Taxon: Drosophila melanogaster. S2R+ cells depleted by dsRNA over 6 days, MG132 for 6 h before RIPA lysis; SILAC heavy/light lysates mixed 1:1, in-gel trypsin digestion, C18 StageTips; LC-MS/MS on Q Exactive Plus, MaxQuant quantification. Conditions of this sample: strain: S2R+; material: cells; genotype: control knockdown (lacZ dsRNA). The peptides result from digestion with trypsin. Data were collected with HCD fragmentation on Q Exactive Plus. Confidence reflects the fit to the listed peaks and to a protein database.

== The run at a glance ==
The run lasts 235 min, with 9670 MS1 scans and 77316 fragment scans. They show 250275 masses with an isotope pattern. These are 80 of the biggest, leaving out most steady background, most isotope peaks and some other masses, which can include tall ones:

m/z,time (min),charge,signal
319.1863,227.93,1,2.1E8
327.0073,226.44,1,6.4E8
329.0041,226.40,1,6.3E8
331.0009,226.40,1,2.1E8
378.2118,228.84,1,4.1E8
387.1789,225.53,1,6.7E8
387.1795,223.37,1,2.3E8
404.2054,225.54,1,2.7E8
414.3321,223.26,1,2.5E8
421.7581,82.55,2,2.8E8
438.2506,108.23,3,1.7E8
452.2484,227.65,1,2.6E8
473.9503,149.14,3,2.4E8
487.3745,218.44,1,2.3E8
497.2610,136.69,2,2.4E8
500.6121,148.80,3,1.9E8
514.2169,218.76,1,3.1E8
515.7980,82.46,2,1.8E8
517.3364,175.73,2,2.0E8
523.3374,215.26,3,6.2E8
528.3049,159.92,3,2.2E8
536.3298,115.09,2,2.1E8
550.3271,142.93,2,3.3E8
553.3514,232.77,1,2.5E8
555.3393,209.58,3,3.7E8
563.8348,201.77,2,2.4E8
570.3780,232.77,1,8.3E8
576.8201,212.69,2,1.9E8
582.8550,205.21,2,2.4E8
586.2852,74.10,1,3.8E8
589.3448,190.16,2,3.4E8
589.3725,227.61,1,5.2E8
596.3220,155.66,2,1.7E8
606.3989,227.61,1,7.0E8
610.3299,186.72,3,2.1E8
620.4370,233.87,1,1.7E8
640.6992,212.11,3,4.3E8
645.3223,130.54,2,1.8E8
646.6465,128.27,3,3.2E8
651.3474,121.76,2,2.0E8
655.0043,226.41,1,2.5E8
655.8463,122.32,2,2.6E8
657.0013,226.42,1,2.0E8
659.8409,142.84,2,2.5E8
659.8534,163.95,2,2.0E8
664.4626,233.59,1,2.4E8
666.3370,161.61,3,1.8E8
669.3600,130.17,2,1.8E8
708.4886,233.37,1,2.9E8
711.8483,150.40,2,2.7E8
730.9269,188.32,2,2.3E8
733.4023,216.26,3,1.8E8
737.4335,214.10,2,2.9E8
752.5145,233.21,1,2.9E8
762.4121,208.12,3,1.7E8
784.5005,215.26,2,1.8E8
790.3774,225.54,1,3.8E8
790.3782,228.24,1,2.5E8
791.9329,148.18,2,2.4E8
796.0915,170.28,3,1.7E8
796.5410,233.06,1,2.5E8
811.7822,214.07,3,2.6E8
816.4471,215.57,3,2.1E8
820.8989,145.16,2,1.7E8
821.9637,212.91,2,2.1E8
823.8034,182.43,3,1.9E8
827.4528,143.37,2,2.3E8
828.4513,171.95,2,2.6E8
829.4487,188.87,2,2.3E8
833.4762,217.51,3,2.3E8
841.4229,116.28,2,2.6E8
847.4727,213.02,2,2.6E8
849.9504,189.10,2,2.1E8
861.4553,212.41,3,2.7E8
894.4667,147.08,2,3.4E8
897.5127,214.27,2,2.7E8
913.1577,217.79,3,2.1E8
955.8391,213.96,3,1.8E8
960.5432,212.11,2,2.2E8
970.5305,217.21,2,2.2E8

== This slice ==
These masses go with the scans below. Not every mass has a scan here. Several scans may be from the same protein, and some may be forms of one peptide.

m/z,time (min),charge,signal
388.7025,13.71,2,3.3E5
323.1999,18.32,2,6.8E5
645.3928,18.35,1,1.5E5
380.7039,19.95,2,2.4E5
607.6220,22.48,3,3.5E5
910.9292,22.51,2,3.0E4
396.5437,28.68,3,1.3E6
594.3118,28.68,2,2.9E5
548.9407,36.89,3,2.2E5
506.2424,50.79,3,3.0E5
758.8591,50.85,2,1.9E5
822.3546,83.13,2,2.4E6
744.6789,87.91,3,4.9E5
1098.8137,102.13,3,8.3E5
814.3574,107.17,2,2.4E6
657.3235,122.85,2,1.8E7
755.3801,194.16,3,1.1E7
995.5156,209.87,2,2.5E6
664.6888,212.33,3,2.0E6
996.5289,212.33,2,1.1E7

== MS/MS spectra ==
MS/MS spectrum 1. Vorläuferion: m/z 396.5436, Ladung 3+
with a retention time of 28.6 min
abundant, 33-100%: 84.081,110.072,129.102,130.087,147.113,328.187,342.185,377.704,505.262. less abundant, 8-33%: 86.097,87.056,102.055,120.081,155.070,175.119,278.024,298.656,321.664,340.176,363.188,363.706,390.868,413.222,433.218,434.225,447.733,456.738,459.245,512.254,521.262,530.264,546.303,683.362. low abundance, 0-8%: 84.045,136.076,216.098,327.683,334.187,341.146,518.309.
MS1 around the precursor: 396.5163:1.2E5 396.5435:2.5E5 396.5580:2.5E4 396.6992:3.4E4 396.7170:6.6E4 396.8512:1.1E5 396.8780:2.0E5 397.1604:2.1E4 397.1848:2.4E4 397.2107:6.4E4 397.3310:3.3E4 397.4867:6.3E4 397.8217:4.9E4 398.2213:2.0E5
Marked peaks:
| m/z | ion |
|---|---|
| 84.081 | imm. K-NH3 |
| 110.072 | imm. H |
| 342.185 | b5++ |
| 129.102 | y1-H2O |
| 505.262 | y5 |
| 147.113 | y1 |
| 130.087 | y1-NH3 |
| 377.704 | b6++ |
| 546.303 | b4 |
| 86.097 | imm. L/I |
| 434.225 | y4 |
| 413.222 | b7++ |
| 447.733 | b8-H2O++ |
| 456.738 | b8++ |
| 321.664 | y6++ |
| 433.218 | b3 |
| 120.081 | imm. F |
| 363.188 | y3 |
| 102.055 | imm. E |
| 521.262 | b9++ |
| 512.254 | b9-H2O++ |
| 683.362 | b5 |
| 390.868 | precursor-NH3+++ |
| 518.309 | a4 |
| 84.045 | imm. E-H2O |
Proposed peptide: FRELHAASEK
Estimated probability: 0.99
Source protein: Smallminded, isoform A (smid, Q9VS62)

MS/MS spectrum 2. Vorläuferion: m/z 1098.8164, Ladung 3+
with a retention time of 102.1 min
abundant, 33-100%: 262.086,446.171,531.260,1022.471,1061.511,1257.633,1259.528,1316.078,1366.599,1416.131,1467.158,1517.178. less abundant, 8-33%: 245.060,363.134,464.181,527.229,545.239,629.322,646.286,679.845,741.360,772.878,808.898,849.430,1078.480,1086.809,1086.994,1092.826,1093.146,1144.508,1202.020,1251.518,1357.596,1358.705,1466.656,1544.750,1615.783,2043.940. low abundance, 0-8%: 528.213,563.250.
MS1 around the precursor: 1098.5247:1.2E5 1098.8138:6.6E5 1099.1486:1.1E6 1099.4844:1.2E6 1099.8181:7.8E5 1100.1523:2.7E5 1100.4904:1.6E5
Marked peaks:
| m/z | ion |
|---|---|
| 1366.599 | y26++ |
| 262.086 | b2 |
| 1061.511 | y10 |
| 1259.528 | y24++ |
| 1467.158 | y28++ M+1 |
| 1257.633 | y12 |
| 1022.471 | y20++ |
| 446.171 | b4-H2O |
| 1517.178 | y29++ |
| 531.260 | y10++ |
| 1316.078 | y25++ |
| 1416.131 | y27++ |
| 545.239 | b5-H2O |
| 849.430 | y8 |
| 1466.656 | y28++ |
| 1086.994 | y21++ |
| 1202.020 | y23++ |
| 1144.508 | y22++ |
| 1093.146 | precursor-NH3+++ |
| 1357.596 | y26-H2O++ |
| 363.134 | b3 |
| 1615.783 | y16 |
| 679.845 | y13++ |
| 629.322 | y12++ |
| 464.181 | b4 |
| 1078.480 | y21-NH3++ |
| 1544.750 | y15 |
| 245.060 | b2-NH3 |
| 646.286 | b6-H2O |
| 2043.940 | y20 |
| 772.878 | y15++ |
| 563.250 | b5 |
Proposed peptide: NM(ox)TTVTLDDDEPSEDAGETPVPDSKGEETAK
Estimated probability: 0.99
Source protein: Smallminded, isoform A (smid, Q9VS62)

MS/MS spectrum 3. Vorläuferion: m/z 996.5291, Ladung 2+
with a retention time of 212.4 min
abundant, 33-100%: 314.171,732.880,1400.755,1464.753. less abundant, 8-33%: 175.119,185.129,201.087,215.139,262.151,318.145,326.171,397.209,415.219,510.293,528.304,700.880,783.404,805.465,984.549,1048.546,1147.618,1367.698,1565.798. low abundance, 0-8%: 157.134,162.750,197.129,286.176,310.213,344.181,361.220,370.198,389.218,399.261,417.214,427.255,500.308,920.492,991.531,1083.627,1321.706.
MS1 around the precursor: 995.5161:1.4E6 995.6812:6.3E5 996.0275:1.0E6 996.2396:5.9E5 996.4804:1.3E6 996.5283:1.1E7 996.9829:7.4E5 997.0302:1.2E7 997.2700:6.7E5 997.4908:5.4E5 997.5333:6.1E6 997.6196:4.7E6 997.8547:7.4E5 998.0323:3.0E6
Marked peaks:
| m/z | ion |
|---|---|
| 1464.753 | y14 |
| 1400.755 | y14-CH4SO |
| 732.880 | y14++ |
| 314.171 | b3 |
| 1048.546 | y10 |
| 415.219 | int AELT |
| 1147.618 | y11 |
| 185.129 | b2 |
| 510.293 | b5-H2O |
| 175.119 | y1 |
| 528.304 | b5 |
| 1565.798 | y15 |
| 262.151 | y2 |
| 201.087 | int AE |
| 318.145 | int PGY |
| 215.139 | int LT |
| 984.549 | y10-CH4SO |
| 783.404 | y15++ |
| 1367.698 | y13 |
| 700.880 | y14-CH4SO++ |
| 326.171 | int ELT-H2O |
| 805.465 | y7 |
| 427.255 | b4 |
| 399.261 | a4 |
| 417.214 | int PGYV |
| 500.308 | a5 |
| 991.531 | y9 |
| 157.134 | a2 |
| 920.492 | y8 |
| 197.129 | int LT-H2O |
| 361.220 | y3 |
| 344.181 | int ELT |
| 286.176 | a3 |
Proposed peptide: IAELTPGYVGADLM(ox)ALVSR
Estimated probability: 0.99
Source protein: Smallminded, isoform A (smid, Q9VS62)

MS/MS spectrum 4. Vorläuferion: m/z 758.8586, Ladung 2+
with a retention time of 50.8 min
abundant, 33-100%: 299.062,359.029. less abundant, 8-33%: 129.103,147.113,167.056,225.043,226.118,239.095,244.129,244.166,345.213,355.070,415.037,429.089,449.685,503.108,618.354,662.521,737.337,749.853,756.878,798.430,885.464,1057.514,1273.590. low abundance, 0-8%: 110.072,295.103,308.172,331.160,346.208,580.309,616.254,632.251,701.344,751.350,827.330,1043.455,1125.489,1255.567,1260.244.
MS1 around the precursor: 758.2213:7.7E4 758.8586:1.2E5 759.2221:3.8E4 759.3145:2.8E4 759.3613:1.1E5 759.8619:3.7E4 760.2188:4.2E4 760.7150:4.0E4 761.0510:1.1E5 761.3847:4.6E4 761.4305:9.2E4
Marked peaks:
| m/z | ion |
|---|---|
| 1273.590 | y12 |
| 129.103 | y1-H2O |
| 244.129 | b2 |
| 244.166 | y2 |
| 749.853 | precursor-H2O++ |
| 885.464 | y8 |
| 226.118 | b2-H2O |
| 147.113 | y1 |
| 345.213 | y3 |
| 1057.514 | y10 |
| 798.430 | y7 |
| 701.344 | y13++ |
| 632.251 | b6 |
| 1043.455 | b10 |
| 331.160 | b3 |
Proposed peptide: DKSEGDSPNIETPK
Estimated probability: 0.99
Source protein: Smallminded, isoform A (smid, Q9VS62)

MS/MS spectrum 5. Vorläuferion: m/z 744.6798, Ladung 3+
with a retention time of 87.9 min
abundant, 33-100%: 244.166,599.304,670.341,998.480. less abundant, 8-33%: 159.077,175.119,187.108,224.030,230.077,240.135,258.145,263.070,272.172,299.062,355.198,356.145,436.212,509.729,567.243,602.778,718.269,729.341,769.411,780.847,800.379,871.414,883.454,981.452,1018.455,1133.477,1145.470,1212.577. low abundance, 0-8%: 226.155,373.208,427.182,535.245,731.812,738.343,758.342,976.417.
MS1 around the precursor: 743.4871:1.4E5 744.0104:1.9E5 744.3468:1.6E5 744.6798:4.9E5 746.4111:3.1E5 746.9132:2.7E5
Marked peaks:
| m/z | ion |
|---|---|
| 599.304 | y5 |
| 670.341 | y6 |
| 998.480 | y9 |
| 244.166 | y2 |
| 871.414 | b9 |
| 780.847 | b15++ |
| 800.379 | b8 |
| 356.145 | int PEE |
| 567.243 | b11++ |
| 1133.477 | b11 |
| 883.454 | y8 |
| 159.077 | b2 |
| 769.411 | y7 |
| 509.729 | b10++ |
| 263.070 | int M(ox)D |
| 1212.577 | y11 |
| 981.452 | y9-NH3 |
| 240.135 | int EK-H2O |
| 729.341 | b7 |
| 355.198 | y3-H2O |
| 230.077 | int DN |
| 258.145 | int EK |
| 187.108 | y3++ |
| 436.212 | b9++ |
| 1018.455 | b10 |
| 738.343 | precursor-NH3+++ |
| 373.208 | y3 |
| 427.182 | int APEE |
| 226.155 | y2-H2O |
Proposed peptide: SAEKPTDAAM(ox)DVDNVAPEEPK isolated at M+2
Estimated probability: 0.99
Source protein: Smallminded, isoform A (smid, Q9VS62)

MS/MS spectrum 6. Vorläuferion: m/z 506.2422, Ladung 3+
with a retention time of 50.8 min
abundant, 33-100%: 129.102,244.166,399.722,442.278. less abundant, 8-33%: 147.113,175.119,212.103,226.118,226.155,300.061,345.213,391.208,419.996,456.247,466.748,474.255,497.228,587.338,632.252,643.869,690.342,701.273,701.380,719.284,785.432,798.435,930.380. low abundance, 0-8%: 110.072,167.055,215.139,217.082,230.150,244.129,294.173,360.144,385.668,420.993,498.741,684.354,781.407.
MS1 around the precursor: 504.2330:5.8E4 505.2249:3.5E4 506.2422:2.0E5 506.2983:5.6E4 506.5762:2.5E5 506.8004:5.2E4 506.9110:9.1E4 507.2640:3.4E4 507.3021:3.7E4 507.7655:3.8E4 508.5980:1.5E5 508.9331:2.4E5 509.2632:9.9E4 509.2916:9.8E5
The same neutral mass as scan 4, in a different charge state and at about the same time. Recurring here: scan 4's b2, b6, y1, y2, y3 and y7.
Marked peaks:
| m/z | ion |
|---|---|
| 129.102 | y1-H2O |
| 399.722 | y7++ |
| 244.166 | y2 |
| 587.338 | y5 |
| 701.380 | y6 |
| 719.284 | b7 |
| 632.252 | b6 |
| 798.435 | y7 |
| 474.255 | y4 |
| 345.213 | y3 |
| 701.273 | b7-H2O |
| 147.113 | y1 |
| 212.103 | int PN |
| 456.247 | y4-H2O |
| 930.380 | b9 |
| 391.208 | y7-NH3++ |
| 226.155 | y2-H2O |
| 226.118 | b2-H2O |
| 684.354 | y6-NH3 |
| 244.129 | b2 |
| 781.407 | y7-NH3 |
| 360.144 | b7++ |
| 294.173 | y5++ |
| 217.082 | int SE |
Proposed peptide: DKSEGDSPNIETPK
Estimated probability: 0.99
Source protein: Smallminded, isoform A (smid, Q9VS62)

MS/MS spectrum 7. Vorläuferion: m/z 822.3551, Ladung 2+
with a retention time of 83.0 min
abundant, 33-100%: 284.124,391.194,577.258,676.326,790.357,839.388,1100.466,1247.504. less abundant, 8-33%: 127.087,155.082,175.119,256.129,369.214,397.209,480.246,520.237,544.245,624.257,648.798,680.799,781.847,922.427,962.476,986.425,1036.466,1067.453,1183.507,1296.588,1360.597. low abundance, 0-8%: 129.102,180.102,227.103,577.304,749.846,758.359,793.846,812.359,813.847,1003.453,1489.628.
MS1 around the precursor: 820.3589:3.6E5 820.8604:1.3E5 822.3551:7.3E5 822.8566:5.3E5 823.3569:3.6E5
Marked peaks:
| m/z | ion |
|---|---|
| 577.258 | y5 |
| 790.357 | precursor-CH4SO++ |
| 284.124 | b3 |
| 1100.466 | y9 |
| 391.194 | y3 |
| 839.388 | y7 |
| 676.326 | y6 |
| 1247.504 | y10 |
| 155.082 | b2 |
| 127.087 | a2 |
| 1183.507 | y10-CH4SO |
| 175.119 | y1 |
| 1036.466 | y9-CH4SO |
| 986.425 | y8 |
| 397.209 | b4 |
| 680.799 | y11++ |
| 480.246 | b5-CH4SO |
| 1360.597 | y11 |
| 544.245 | b5 |
| 1296.588 | y11-CH4SO |
| 369.214 | a4 |
| 922.427 | y8-CH4SO |
| 624.257 | y10++ |
| 520.237 | y4 |
| 648.798 | y11-CH4SO++ |
| 1067.453 | b9 |
| 256.129 | a3 |
| 1003.453 | b9-CH4SO |
| 1489.628 | y12 |
| 793.846 | y13++ |
| 813.847 | precursor-NH3++ |
| 227.103 | int PE |
Proposed peptide: GPELM(ox)NM(ox)YVGESER
Estimated probability: 0.99
Source protein: Smallminded, isoform A (smid, Q9VS62)

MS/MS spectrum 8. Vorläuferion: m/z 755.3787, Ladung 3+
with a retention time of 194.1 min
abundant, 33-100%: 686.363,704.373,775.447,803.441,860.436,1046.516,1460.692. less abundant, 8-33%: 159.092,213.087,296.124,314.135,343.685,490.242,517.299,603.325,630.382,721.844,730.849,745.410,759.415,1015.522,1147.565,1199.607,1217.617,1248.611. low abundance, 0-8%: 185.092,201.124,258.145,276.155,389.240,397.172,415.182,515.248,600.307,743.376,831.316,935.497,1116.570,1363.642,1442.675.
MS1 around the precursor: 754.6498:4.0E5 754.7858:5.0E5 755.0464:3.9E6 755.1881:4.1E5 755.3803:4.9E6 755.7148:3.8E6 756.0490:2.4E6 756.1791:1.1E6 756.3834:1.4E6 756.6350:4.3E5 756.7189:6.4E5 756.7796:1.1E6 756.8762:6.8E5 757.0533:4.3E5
Marked peaks:
| m/z | ion |
|---|---|
| 803.441 | b7 |
| 860.436 | y8 |
| 775.447 | a7 |
| 1046.516 | y9 |
| 686.363 | b6-H2O |
| 1460.692 | y13 |
| 704.373 | b6 |
| 730.849 | y13++ |
| 159.092 | imm. W |
| 517.299 | y5 |
| 213.087 | int PD |
| 745.410 | y7 |
| 721.844 | y13-H2O++ |
| 630.382 | y6 |
| 1147.565 | y10 |
| 314.135 | int PDT |
| 1217.617 | b11 |
| 603.325 | b5 |
| 1015.522 | b9 |
| 343.685 | b6-H2O++ |
| 1248.611 | y11 |
| 296.124 | int PDT-H2O |
| 490.242 | b4 |
| 1199.607 | b11-H2O |
| 600.307 | b11-H2O++ |
| 1363.642 | y12 |
| 276.155 | y2 |
| 389.240 | y3 |
| 185.092 | int PD-CO |
| 515.248 | y9-NH3++ |
| 258.145 | y2-H2O |
| 201.124 | int TV |
| 1116.570 | b10 |
| 415.182 | int PDTT |
| 1442.675 | y13-H2O |
Proposed peptide: REGFITVPDTTWDDIGALEK isolated at M+1
Estimated probability: 0.99
Source protein: Smallminded, isoform A (smid, Q9VS62)

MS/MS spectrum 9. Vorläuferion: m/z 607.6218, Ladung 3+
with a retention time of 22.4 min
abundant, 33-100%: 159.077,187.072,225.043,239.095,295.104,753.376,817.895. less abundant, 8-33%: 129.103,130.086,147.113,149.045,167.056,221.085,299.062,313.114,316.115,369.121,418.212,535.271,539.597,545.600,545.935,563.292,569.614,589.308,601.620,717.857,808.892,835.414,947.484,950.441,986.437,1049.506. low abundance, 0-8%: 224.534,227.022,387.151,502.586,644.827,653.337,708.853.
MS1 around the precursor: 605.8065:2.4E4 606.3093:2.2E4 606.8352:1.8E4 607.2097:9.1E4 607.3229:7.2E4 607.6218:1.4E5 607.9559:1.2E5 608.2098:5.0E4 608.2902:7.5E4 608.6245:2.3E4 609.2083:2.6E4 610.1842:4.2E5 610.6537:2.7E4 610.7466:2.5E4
Marked peaks:
| m/z | ion |
|---|---|
| 753.376 | y14++ |
| 159.077 | a2 |
| 187.072 | b2 |
| 817.895 | y15++ |
| 129.103 | y1-H2O |
| 808.892 | y15-H2O++ |
| 717.857 | y13++ |
| 418.212 | y8++ |
| 601.620 | precursor-H2O+++ |
| 316.115 | b3 |
| 835.414 | y8 |
| 589.308 | y11++ |
| 147.113 | y1 |
| 950.441 | y9 |
| 545.935 | y15+++ M+1 |
| 535.271 | y5 |
| 545.600 | y15+++ |
| 986.437 | b9 |
| 1049.506 | y10 |
| 130.086 | y1-NH3 |
| 502.586 | y14+++ |
| 708.853 | y13-H2O++ |
| 644.827 | y12-NH3++ |
| 387.151 | b4 |
| 653.337 | y12++ |
Proposed peptide: DAEAEQKVDGDKETSAK
Estimated probability: 0.99
Source protein: Smallminded, isoform A (smid, Q9VS62)

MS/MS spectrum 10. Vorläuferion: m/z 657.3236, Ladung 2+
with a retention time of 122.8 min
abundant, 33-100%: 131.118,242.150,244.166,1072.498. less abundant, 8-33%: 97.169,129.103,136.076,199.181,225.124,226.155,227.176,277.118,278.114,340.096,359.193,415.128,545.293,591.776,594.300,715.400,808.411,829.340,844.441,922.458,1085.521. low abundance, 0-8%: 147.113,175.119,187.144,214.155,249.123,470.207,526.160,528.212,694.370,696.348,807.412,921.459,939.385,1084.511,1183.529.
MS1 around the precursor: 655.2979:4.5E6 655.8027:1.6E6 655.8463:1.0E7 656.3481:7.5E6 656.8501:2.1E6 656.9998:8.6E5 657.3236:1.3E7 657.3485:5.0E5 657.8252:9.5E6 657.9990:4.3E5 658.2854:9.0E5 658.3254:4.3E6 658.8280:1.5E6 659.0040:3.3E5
Marked peaks:
| m/z | ion |
|---|---|
| 244.166 | y2 |
| 1072.498 | y9 |
| 242.150 | b2 |
| 225.124 | b2-NH3 |
| 715.400 | y7 |
| 844.441 | y8 |
| 545.293 | y5 |
| 359.193 | y3 |
| 415.128 | int C(nem)EG |
| 591.776 | y10-H2O++ |
| 226.155 | y2-H2O |
| 129.103 | y1-H2O |
| 528.212 | int C(nem)EGL |
| 147.113 | y1 |
| 470.207 | b3 |
| 1183.529 | y10-NH3 |
| 214.155 | a2 |
Proposed peptide: IQC(nem)EGLSVDPK
Estimated probability: 0.99
Source protein: Smallminded, isoform A (smid, Q9VS62)
Probable second peptide in the scan: LLYNNVSNFAR, charge 2, m/z 655.85; its peaks: y1 175.119, b2 227.176, y5 594.300, y7 807.412, y8 921.459, y9 1084.511

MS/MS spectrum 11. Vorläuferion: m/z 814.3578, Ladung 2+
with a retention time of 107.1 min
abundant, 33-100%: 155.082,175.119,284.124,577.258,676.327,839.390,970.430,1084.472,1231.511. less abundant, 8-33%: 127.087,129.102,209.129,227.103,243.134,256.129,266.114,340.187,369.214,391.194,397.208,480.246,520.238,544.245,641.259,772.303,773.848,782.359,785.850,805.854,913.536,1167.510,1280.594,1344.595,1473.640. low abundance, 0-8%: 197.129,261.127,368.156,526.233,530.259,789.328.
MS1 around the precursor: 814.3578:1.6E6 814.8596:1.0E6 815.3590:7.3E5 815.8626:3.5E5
Relative to scan 7, the neutral mass is about 15.99 Da lighter. Recurring here: that scan's b4, b5, y1, y3, y4, y5, y6 and y7. Shifted by that mass: scan 7's y8 to 970.430, y9 to 1084.472, y10 to 1231.511, y11 to 1344.595, y12 to 1473.640.
Marked peaks:
| m/z | ion |
|---|---|
| 577.258 | y5 |
| 839.390 | y7 |
| 284.124 | b3 |
| 1084.472 | y9 |
| 676.327 | y6 |
| 155.082 | b2 |
| 1231.511 | y10 |
| 970.430 | y8 |
| 175.119 | y1 |
| 1167.510 | y10-CH4SO |
| 391.194 | y3 |
| 782.359 | precursor-CH4SO++ |
| 127.087 | a2 |
| 641.259 | b6-NH3 |
| 369.214 | a4 |
| 1344.595 | y11 |
| 397.208 | b4 |
| 544.245 | b5 |
| 1280.594 | y11-CH4SO |
| 480.246 | b5-CH4SO |
| 243.134 | int EL |
| 256.129 | a3 |
| 340.187 | int PEL |
| 785.850 | y13++ |
| 772.303 | b7-NH3 |
| 520.238 | y4 |
| 266.114 | b3-H2O |
| 1473.640 | y12 |
| 227.103 | int PE |
| 805.854 | precursor-NH3++ |
| 789.328 | b7 |
| 261.127 | int LM(ox) |
| 526.233 | b5-H2O |
Proposed peptide: GPELM(ox)NMYVGESER
Estimated probability: 0.99
Source protein: Smallminded, isoform A (smid, Q9VS62)

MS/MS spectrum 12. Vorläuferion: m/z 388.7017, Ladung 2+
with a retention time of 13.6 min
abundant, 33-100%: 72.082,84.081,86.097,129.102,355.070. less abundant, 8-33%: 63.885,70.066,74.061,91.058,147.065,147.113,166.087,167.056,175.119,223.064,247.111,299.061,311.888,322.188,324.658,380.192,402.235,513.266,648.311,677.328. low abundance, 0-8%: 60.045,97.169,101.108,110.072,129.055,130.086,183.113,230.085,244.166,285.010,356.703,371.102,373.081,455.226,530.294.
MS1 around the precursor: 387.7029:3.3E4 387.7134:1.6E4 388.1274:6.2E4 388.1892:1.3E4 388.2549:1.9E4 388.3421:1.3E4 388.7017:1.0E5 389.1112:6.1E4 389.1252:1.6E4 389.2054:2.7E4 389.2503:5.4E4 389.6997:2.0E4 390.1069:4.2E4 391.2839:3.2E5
Marked peaks:
| m/z | ion |
|---|---|
| 84.081 | imm. K-NH3 |
| 72.082 | imm. V |
| 129.102 | y1-H2O |
| 147.113 | y1 |
| 513.266 | y5-NH3 |
| 70.066 | imm. P |
| 380.192 | precursor-NH3++ |
| 247.111 | b2 |
| 677.328 | y6 |
| 402.235 | y4 |
| 183.113 | b2-CH4SO |
| 356.703 | precursor-CH4SO++ |
| 130.086 | y1-NH3 |
| 60.045 | imm. S |
| 101.108 | imm. K |
| 530.294 | y5 |
Proposed peptide: VM(ox)QPSAK
Estimated probability: 0.99
Source protein: Smallminded, isoform A (smid, Q9VS62)

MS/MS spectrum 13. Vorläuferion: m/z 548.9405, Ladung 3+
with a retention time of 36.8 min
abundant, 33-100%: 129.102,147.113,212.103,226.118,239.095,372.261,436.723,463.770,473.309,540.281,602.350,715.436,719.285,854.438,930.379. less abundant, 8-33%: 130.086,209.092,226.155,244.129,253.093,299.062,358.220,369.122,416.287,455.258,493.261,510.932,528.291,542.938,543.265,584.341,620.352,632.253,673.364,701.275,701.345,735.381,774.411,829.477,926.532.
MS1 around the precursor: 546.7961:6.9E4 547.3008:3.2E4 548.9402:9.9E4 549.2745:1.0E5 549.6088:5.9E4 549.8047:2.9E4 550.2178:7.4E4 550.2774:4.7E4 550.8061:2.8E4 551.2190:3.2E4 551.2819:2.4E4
Compared with scan 6, the neutral mass is about 128.09 Da heavier. Shared peaks include scan 6's b2, b6, b7, b9 and y1. Moved by the same mass, divided by the ion's charge: that scan's y2 to 372.261 (y3 here), y3 to 473.309 (y4 here), y4 to 602.350 (y5 here), y5 to 715.436 (y6 here), y5++ to 358.220 (y6++ here).
Marked peaks:
| m/z | ion |
|---|---|
| 129.102 | y1-H2O |
| 463.770 | y8++ |
| 930.379 | b9 |
| 719.285 | b7 |
| 602.350 | y5 |
| 226.118 | b2-H2O |
| 715.436 | y6 |
| 147.113 | y1 |
| 372.261 | y3 |
| 212.103 | int PN |
| 473.309 | y4 |
| 584.341 | y5-H2O |
| 226.155 | int PK |
| 829.477 | y7 |
| 701.275 | b7-H2O |
| 632.253 | b6 |
| 244.129 | b2 |
| 926.532 | y8 |
| 701.345 | y13++ |
| 455.258 | y8-NH3++ |
| 543.265 | precursor-NH3+++ |
| 358.220 | y6++ |
| 130.086 | y1-NH3 |
| 542.938 | precursor-H2O+++ |
Proposed peptide: DKSEGDSPNIETPKK
Estimated probability: 0.99
Source protein: Smallminded, isoform A (smid, Q9VS62)

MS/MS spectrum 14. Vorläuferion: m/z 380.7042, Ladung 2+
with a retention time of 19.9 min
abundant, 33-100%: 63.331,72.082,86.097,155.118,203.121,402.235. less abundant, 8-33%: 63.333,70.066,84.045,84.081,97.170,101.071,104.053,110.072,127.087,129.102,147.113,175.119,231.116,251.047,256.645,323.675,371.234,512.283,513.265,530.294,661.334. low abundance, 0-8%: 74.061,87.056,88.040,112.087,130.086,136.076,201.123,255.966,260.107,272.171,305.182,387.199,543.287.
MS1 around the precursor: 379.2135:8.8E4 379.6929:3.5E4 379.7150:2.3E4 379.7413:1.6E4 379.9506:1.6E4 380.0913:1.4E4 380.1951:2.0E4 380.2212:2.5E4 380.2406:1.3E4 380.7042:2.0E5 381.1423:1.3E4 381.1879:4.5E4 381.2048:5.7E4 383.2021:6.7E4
Against scan 12, this peptide measures about 16.00 Da lighter. The peaks in common include that scan's y1, y4 and y5. Shifted by that mass: that scan's b2 to 231.116, y6 to 661.334.
Marked peaks:
| m/z | ion |
|---|---|
| 72.082 | imm. V |
| 203.121 | a2 |
| 402.235 | y4 |
| 513.265 | y5-NH3 |
| 101.071 | imm. Q |
| 661.334 | y6 |
| 70.066 | imm. P |
| 129.102 | y1-H2O |
| 84.081 | imm. K-NH3 |
| 512.283 | y5-H2O |
| 147.113 | y1 |
| 530.294 | y5 |
| 231.116 | b2 |
| 104.053 | imm. M |
| 84.045 | imm. Q-NH3 |
| 256.645 | y5-H2O++ |
| 260.107 | int MQ |
| 130.086 | y1-NH3 |
| 305.182 | y3 |
| 201.123 | y2-NH3 |
Proposed peptide: VMQPSAK
Estimated probability: 0.99
Source protein: Smallminded, isoform A (smid, Q9VS62)

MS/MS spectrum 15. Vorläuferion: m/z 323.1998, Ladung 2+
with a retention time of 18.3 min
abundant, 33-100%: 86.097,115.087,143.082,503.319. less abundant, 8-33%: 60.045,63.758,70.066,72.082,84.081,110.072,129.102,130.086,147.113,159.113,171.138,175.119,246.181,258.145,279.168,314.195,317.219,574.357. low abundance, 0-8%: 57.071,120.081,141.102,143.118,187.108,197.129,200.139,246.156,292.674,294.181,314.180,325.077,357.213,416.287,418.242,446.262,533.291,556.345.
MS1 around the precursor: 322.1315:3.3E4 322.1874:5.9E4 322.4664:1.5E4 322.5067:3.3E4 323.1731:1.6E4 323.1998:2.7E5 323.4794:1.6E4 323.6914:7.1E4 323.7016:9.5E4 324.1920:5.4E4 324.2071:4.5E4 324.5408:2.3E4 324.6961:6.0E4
Marked peaks:
| m/z | ion |
|---|---|
| 115.087 | a2 |
| 503.319 | y5 |
| 143.082 | b2 |
| 84.081 | imm. K-NH3 |
| 72.082 | imm. V |
| 147.113 | y1 |
| 129.102 | y1-H2O |
| 258.145 | int ASV |
| 317.219 | y3 |
| 574.357 | y6 |
| 130.086 | y1-NH3 |
| 246.181 | y2 |
| 314.195 | precursor-H2O++ |
| 60.045 | imm. S |
| 279.168 | y6-NH3++ |
| 159.113 | int SV-CO |
| 416.287 | y4 |
| 187.108 | int SV |
| 556.345 | y6-H2O |
| 357.213 | int SVAV |
Proposed peptide: AASVAVK
Estimated probability: 0.98
Source protein: Smallminded, isoform A (smid, Q9VS62)

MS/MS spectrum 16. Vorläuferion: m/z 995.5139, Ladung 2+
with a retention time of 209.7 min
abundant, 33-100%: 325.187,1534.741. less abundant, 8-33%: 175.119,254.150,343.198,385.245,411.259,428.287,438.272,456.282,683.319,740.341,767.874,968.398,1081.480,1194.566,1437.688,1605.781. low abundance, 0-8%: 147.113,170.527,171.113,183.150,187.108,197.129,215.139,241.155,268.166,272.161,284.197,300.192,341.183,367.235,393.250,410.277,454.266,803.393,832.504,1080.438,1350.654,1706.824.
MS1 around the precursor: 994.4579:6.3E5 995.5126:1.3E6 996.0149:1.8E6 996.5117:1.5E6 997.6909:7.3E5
Marked peaks:
| m/z | ion |
|---|---|
| 1534.741 | y14 |
| 1194.566 | y10 |
| 968.398 | y8 |
| 767.874 | y14++ |
| 683.319 | y6 |
| 343.198 | int GLTA |
| 740.341 | y7 |
| 438.272 | b5-H2O |
| 1081.480 | y9 |
| 456.282 | b5 |
| 1605.781 | y15 |
| 254.150 | int GLT-H2O |
| 428.287 | a5 |
| 385.245 | b4 |
| 1437.688 | y13 |
| 367.235 | b4-H2O |
| 1350.654 | y12 |
| 197.129 | int LT-H2O |
| 272.161 | int GLT |
| 171.113 | b2 |
| 341.183 | int PSGV |
| 215.139 | int LT |
| 803.393 | y15++ |
| 1706.824 | y16 |
| 454.266 | int PSGVL |
| 284.197 | b3 |
| 187.108 | y2-NH3 |
| 147.113 | y1 |
Proposed peptide: LGLTAPSGVLLC(nem)GPPGC(nem)GK
Estimated probability: 0.99
Source protein: Smallminded, isoform A (smid, Q9VS62)

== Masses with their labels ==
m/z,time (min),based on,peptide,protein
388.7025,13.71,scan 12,VM(ox)QPSAK,smid
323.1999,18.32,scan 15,AASVAVK,smid
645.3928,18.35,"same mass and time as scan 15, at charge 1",AASVAVK,smid
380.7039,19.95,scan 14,VMQPSAK,smid
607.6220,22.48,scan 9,DAEAEQKVDGDKETSAK,smid
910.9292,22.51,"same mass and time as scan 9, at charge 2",DAEAEQKVDGDKETSAK,smid
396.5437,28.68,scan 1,FRELHAASEK,smid
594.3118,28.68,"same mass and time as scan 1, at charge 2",FRELHAASEK,smid
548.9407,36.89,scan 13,DKSEGDSPNIETPKK,smid
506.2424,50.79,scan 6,DKSEGDSPNIETPK,smid
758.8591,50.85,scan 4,DKSEGDSPNIETPK,smid
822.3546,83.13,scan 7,GPELM(ox)NM(ox)YVGESER,smid
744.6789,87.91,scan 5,SAEKPTDAAM(ox)DVDNVAPEEPK isolated at M+2,smid
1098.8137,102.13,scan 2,NM(ox)TTVTLDDDEPSEDAGETPVPDSKGEETAK,smid
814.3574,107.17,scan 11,GPELM(ox)NMYVGESER,smid
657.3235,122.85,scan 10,IQC(nem)EGLSVDPK,smid
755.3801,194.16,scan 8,REGFITVPDTTWDDIGALEK isolated at M+1,smid
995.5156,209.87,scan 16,LGLTAPSGVLLC(nem)GPPGC(nem)GK,smid
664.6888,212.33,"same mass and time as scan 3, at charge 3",IAELTPGYVGADLM(ox)ALVSR,smid
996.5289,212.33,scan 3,IAELTPGYVGADLM(ox)ALVSR,smid

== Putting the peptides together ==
- Scans 1, 2, 3, 4, 5, 6, 7, 8, 9, 10, 11, 12, 13, 14, 15 and 16: 13 peptides of Smallminded, isoform A (smid, Q9VS62). These scans cover residues 432-442, 448-473, 480-552, 570-590, 643-669, 691-709 and 729-742 of its 944 residues.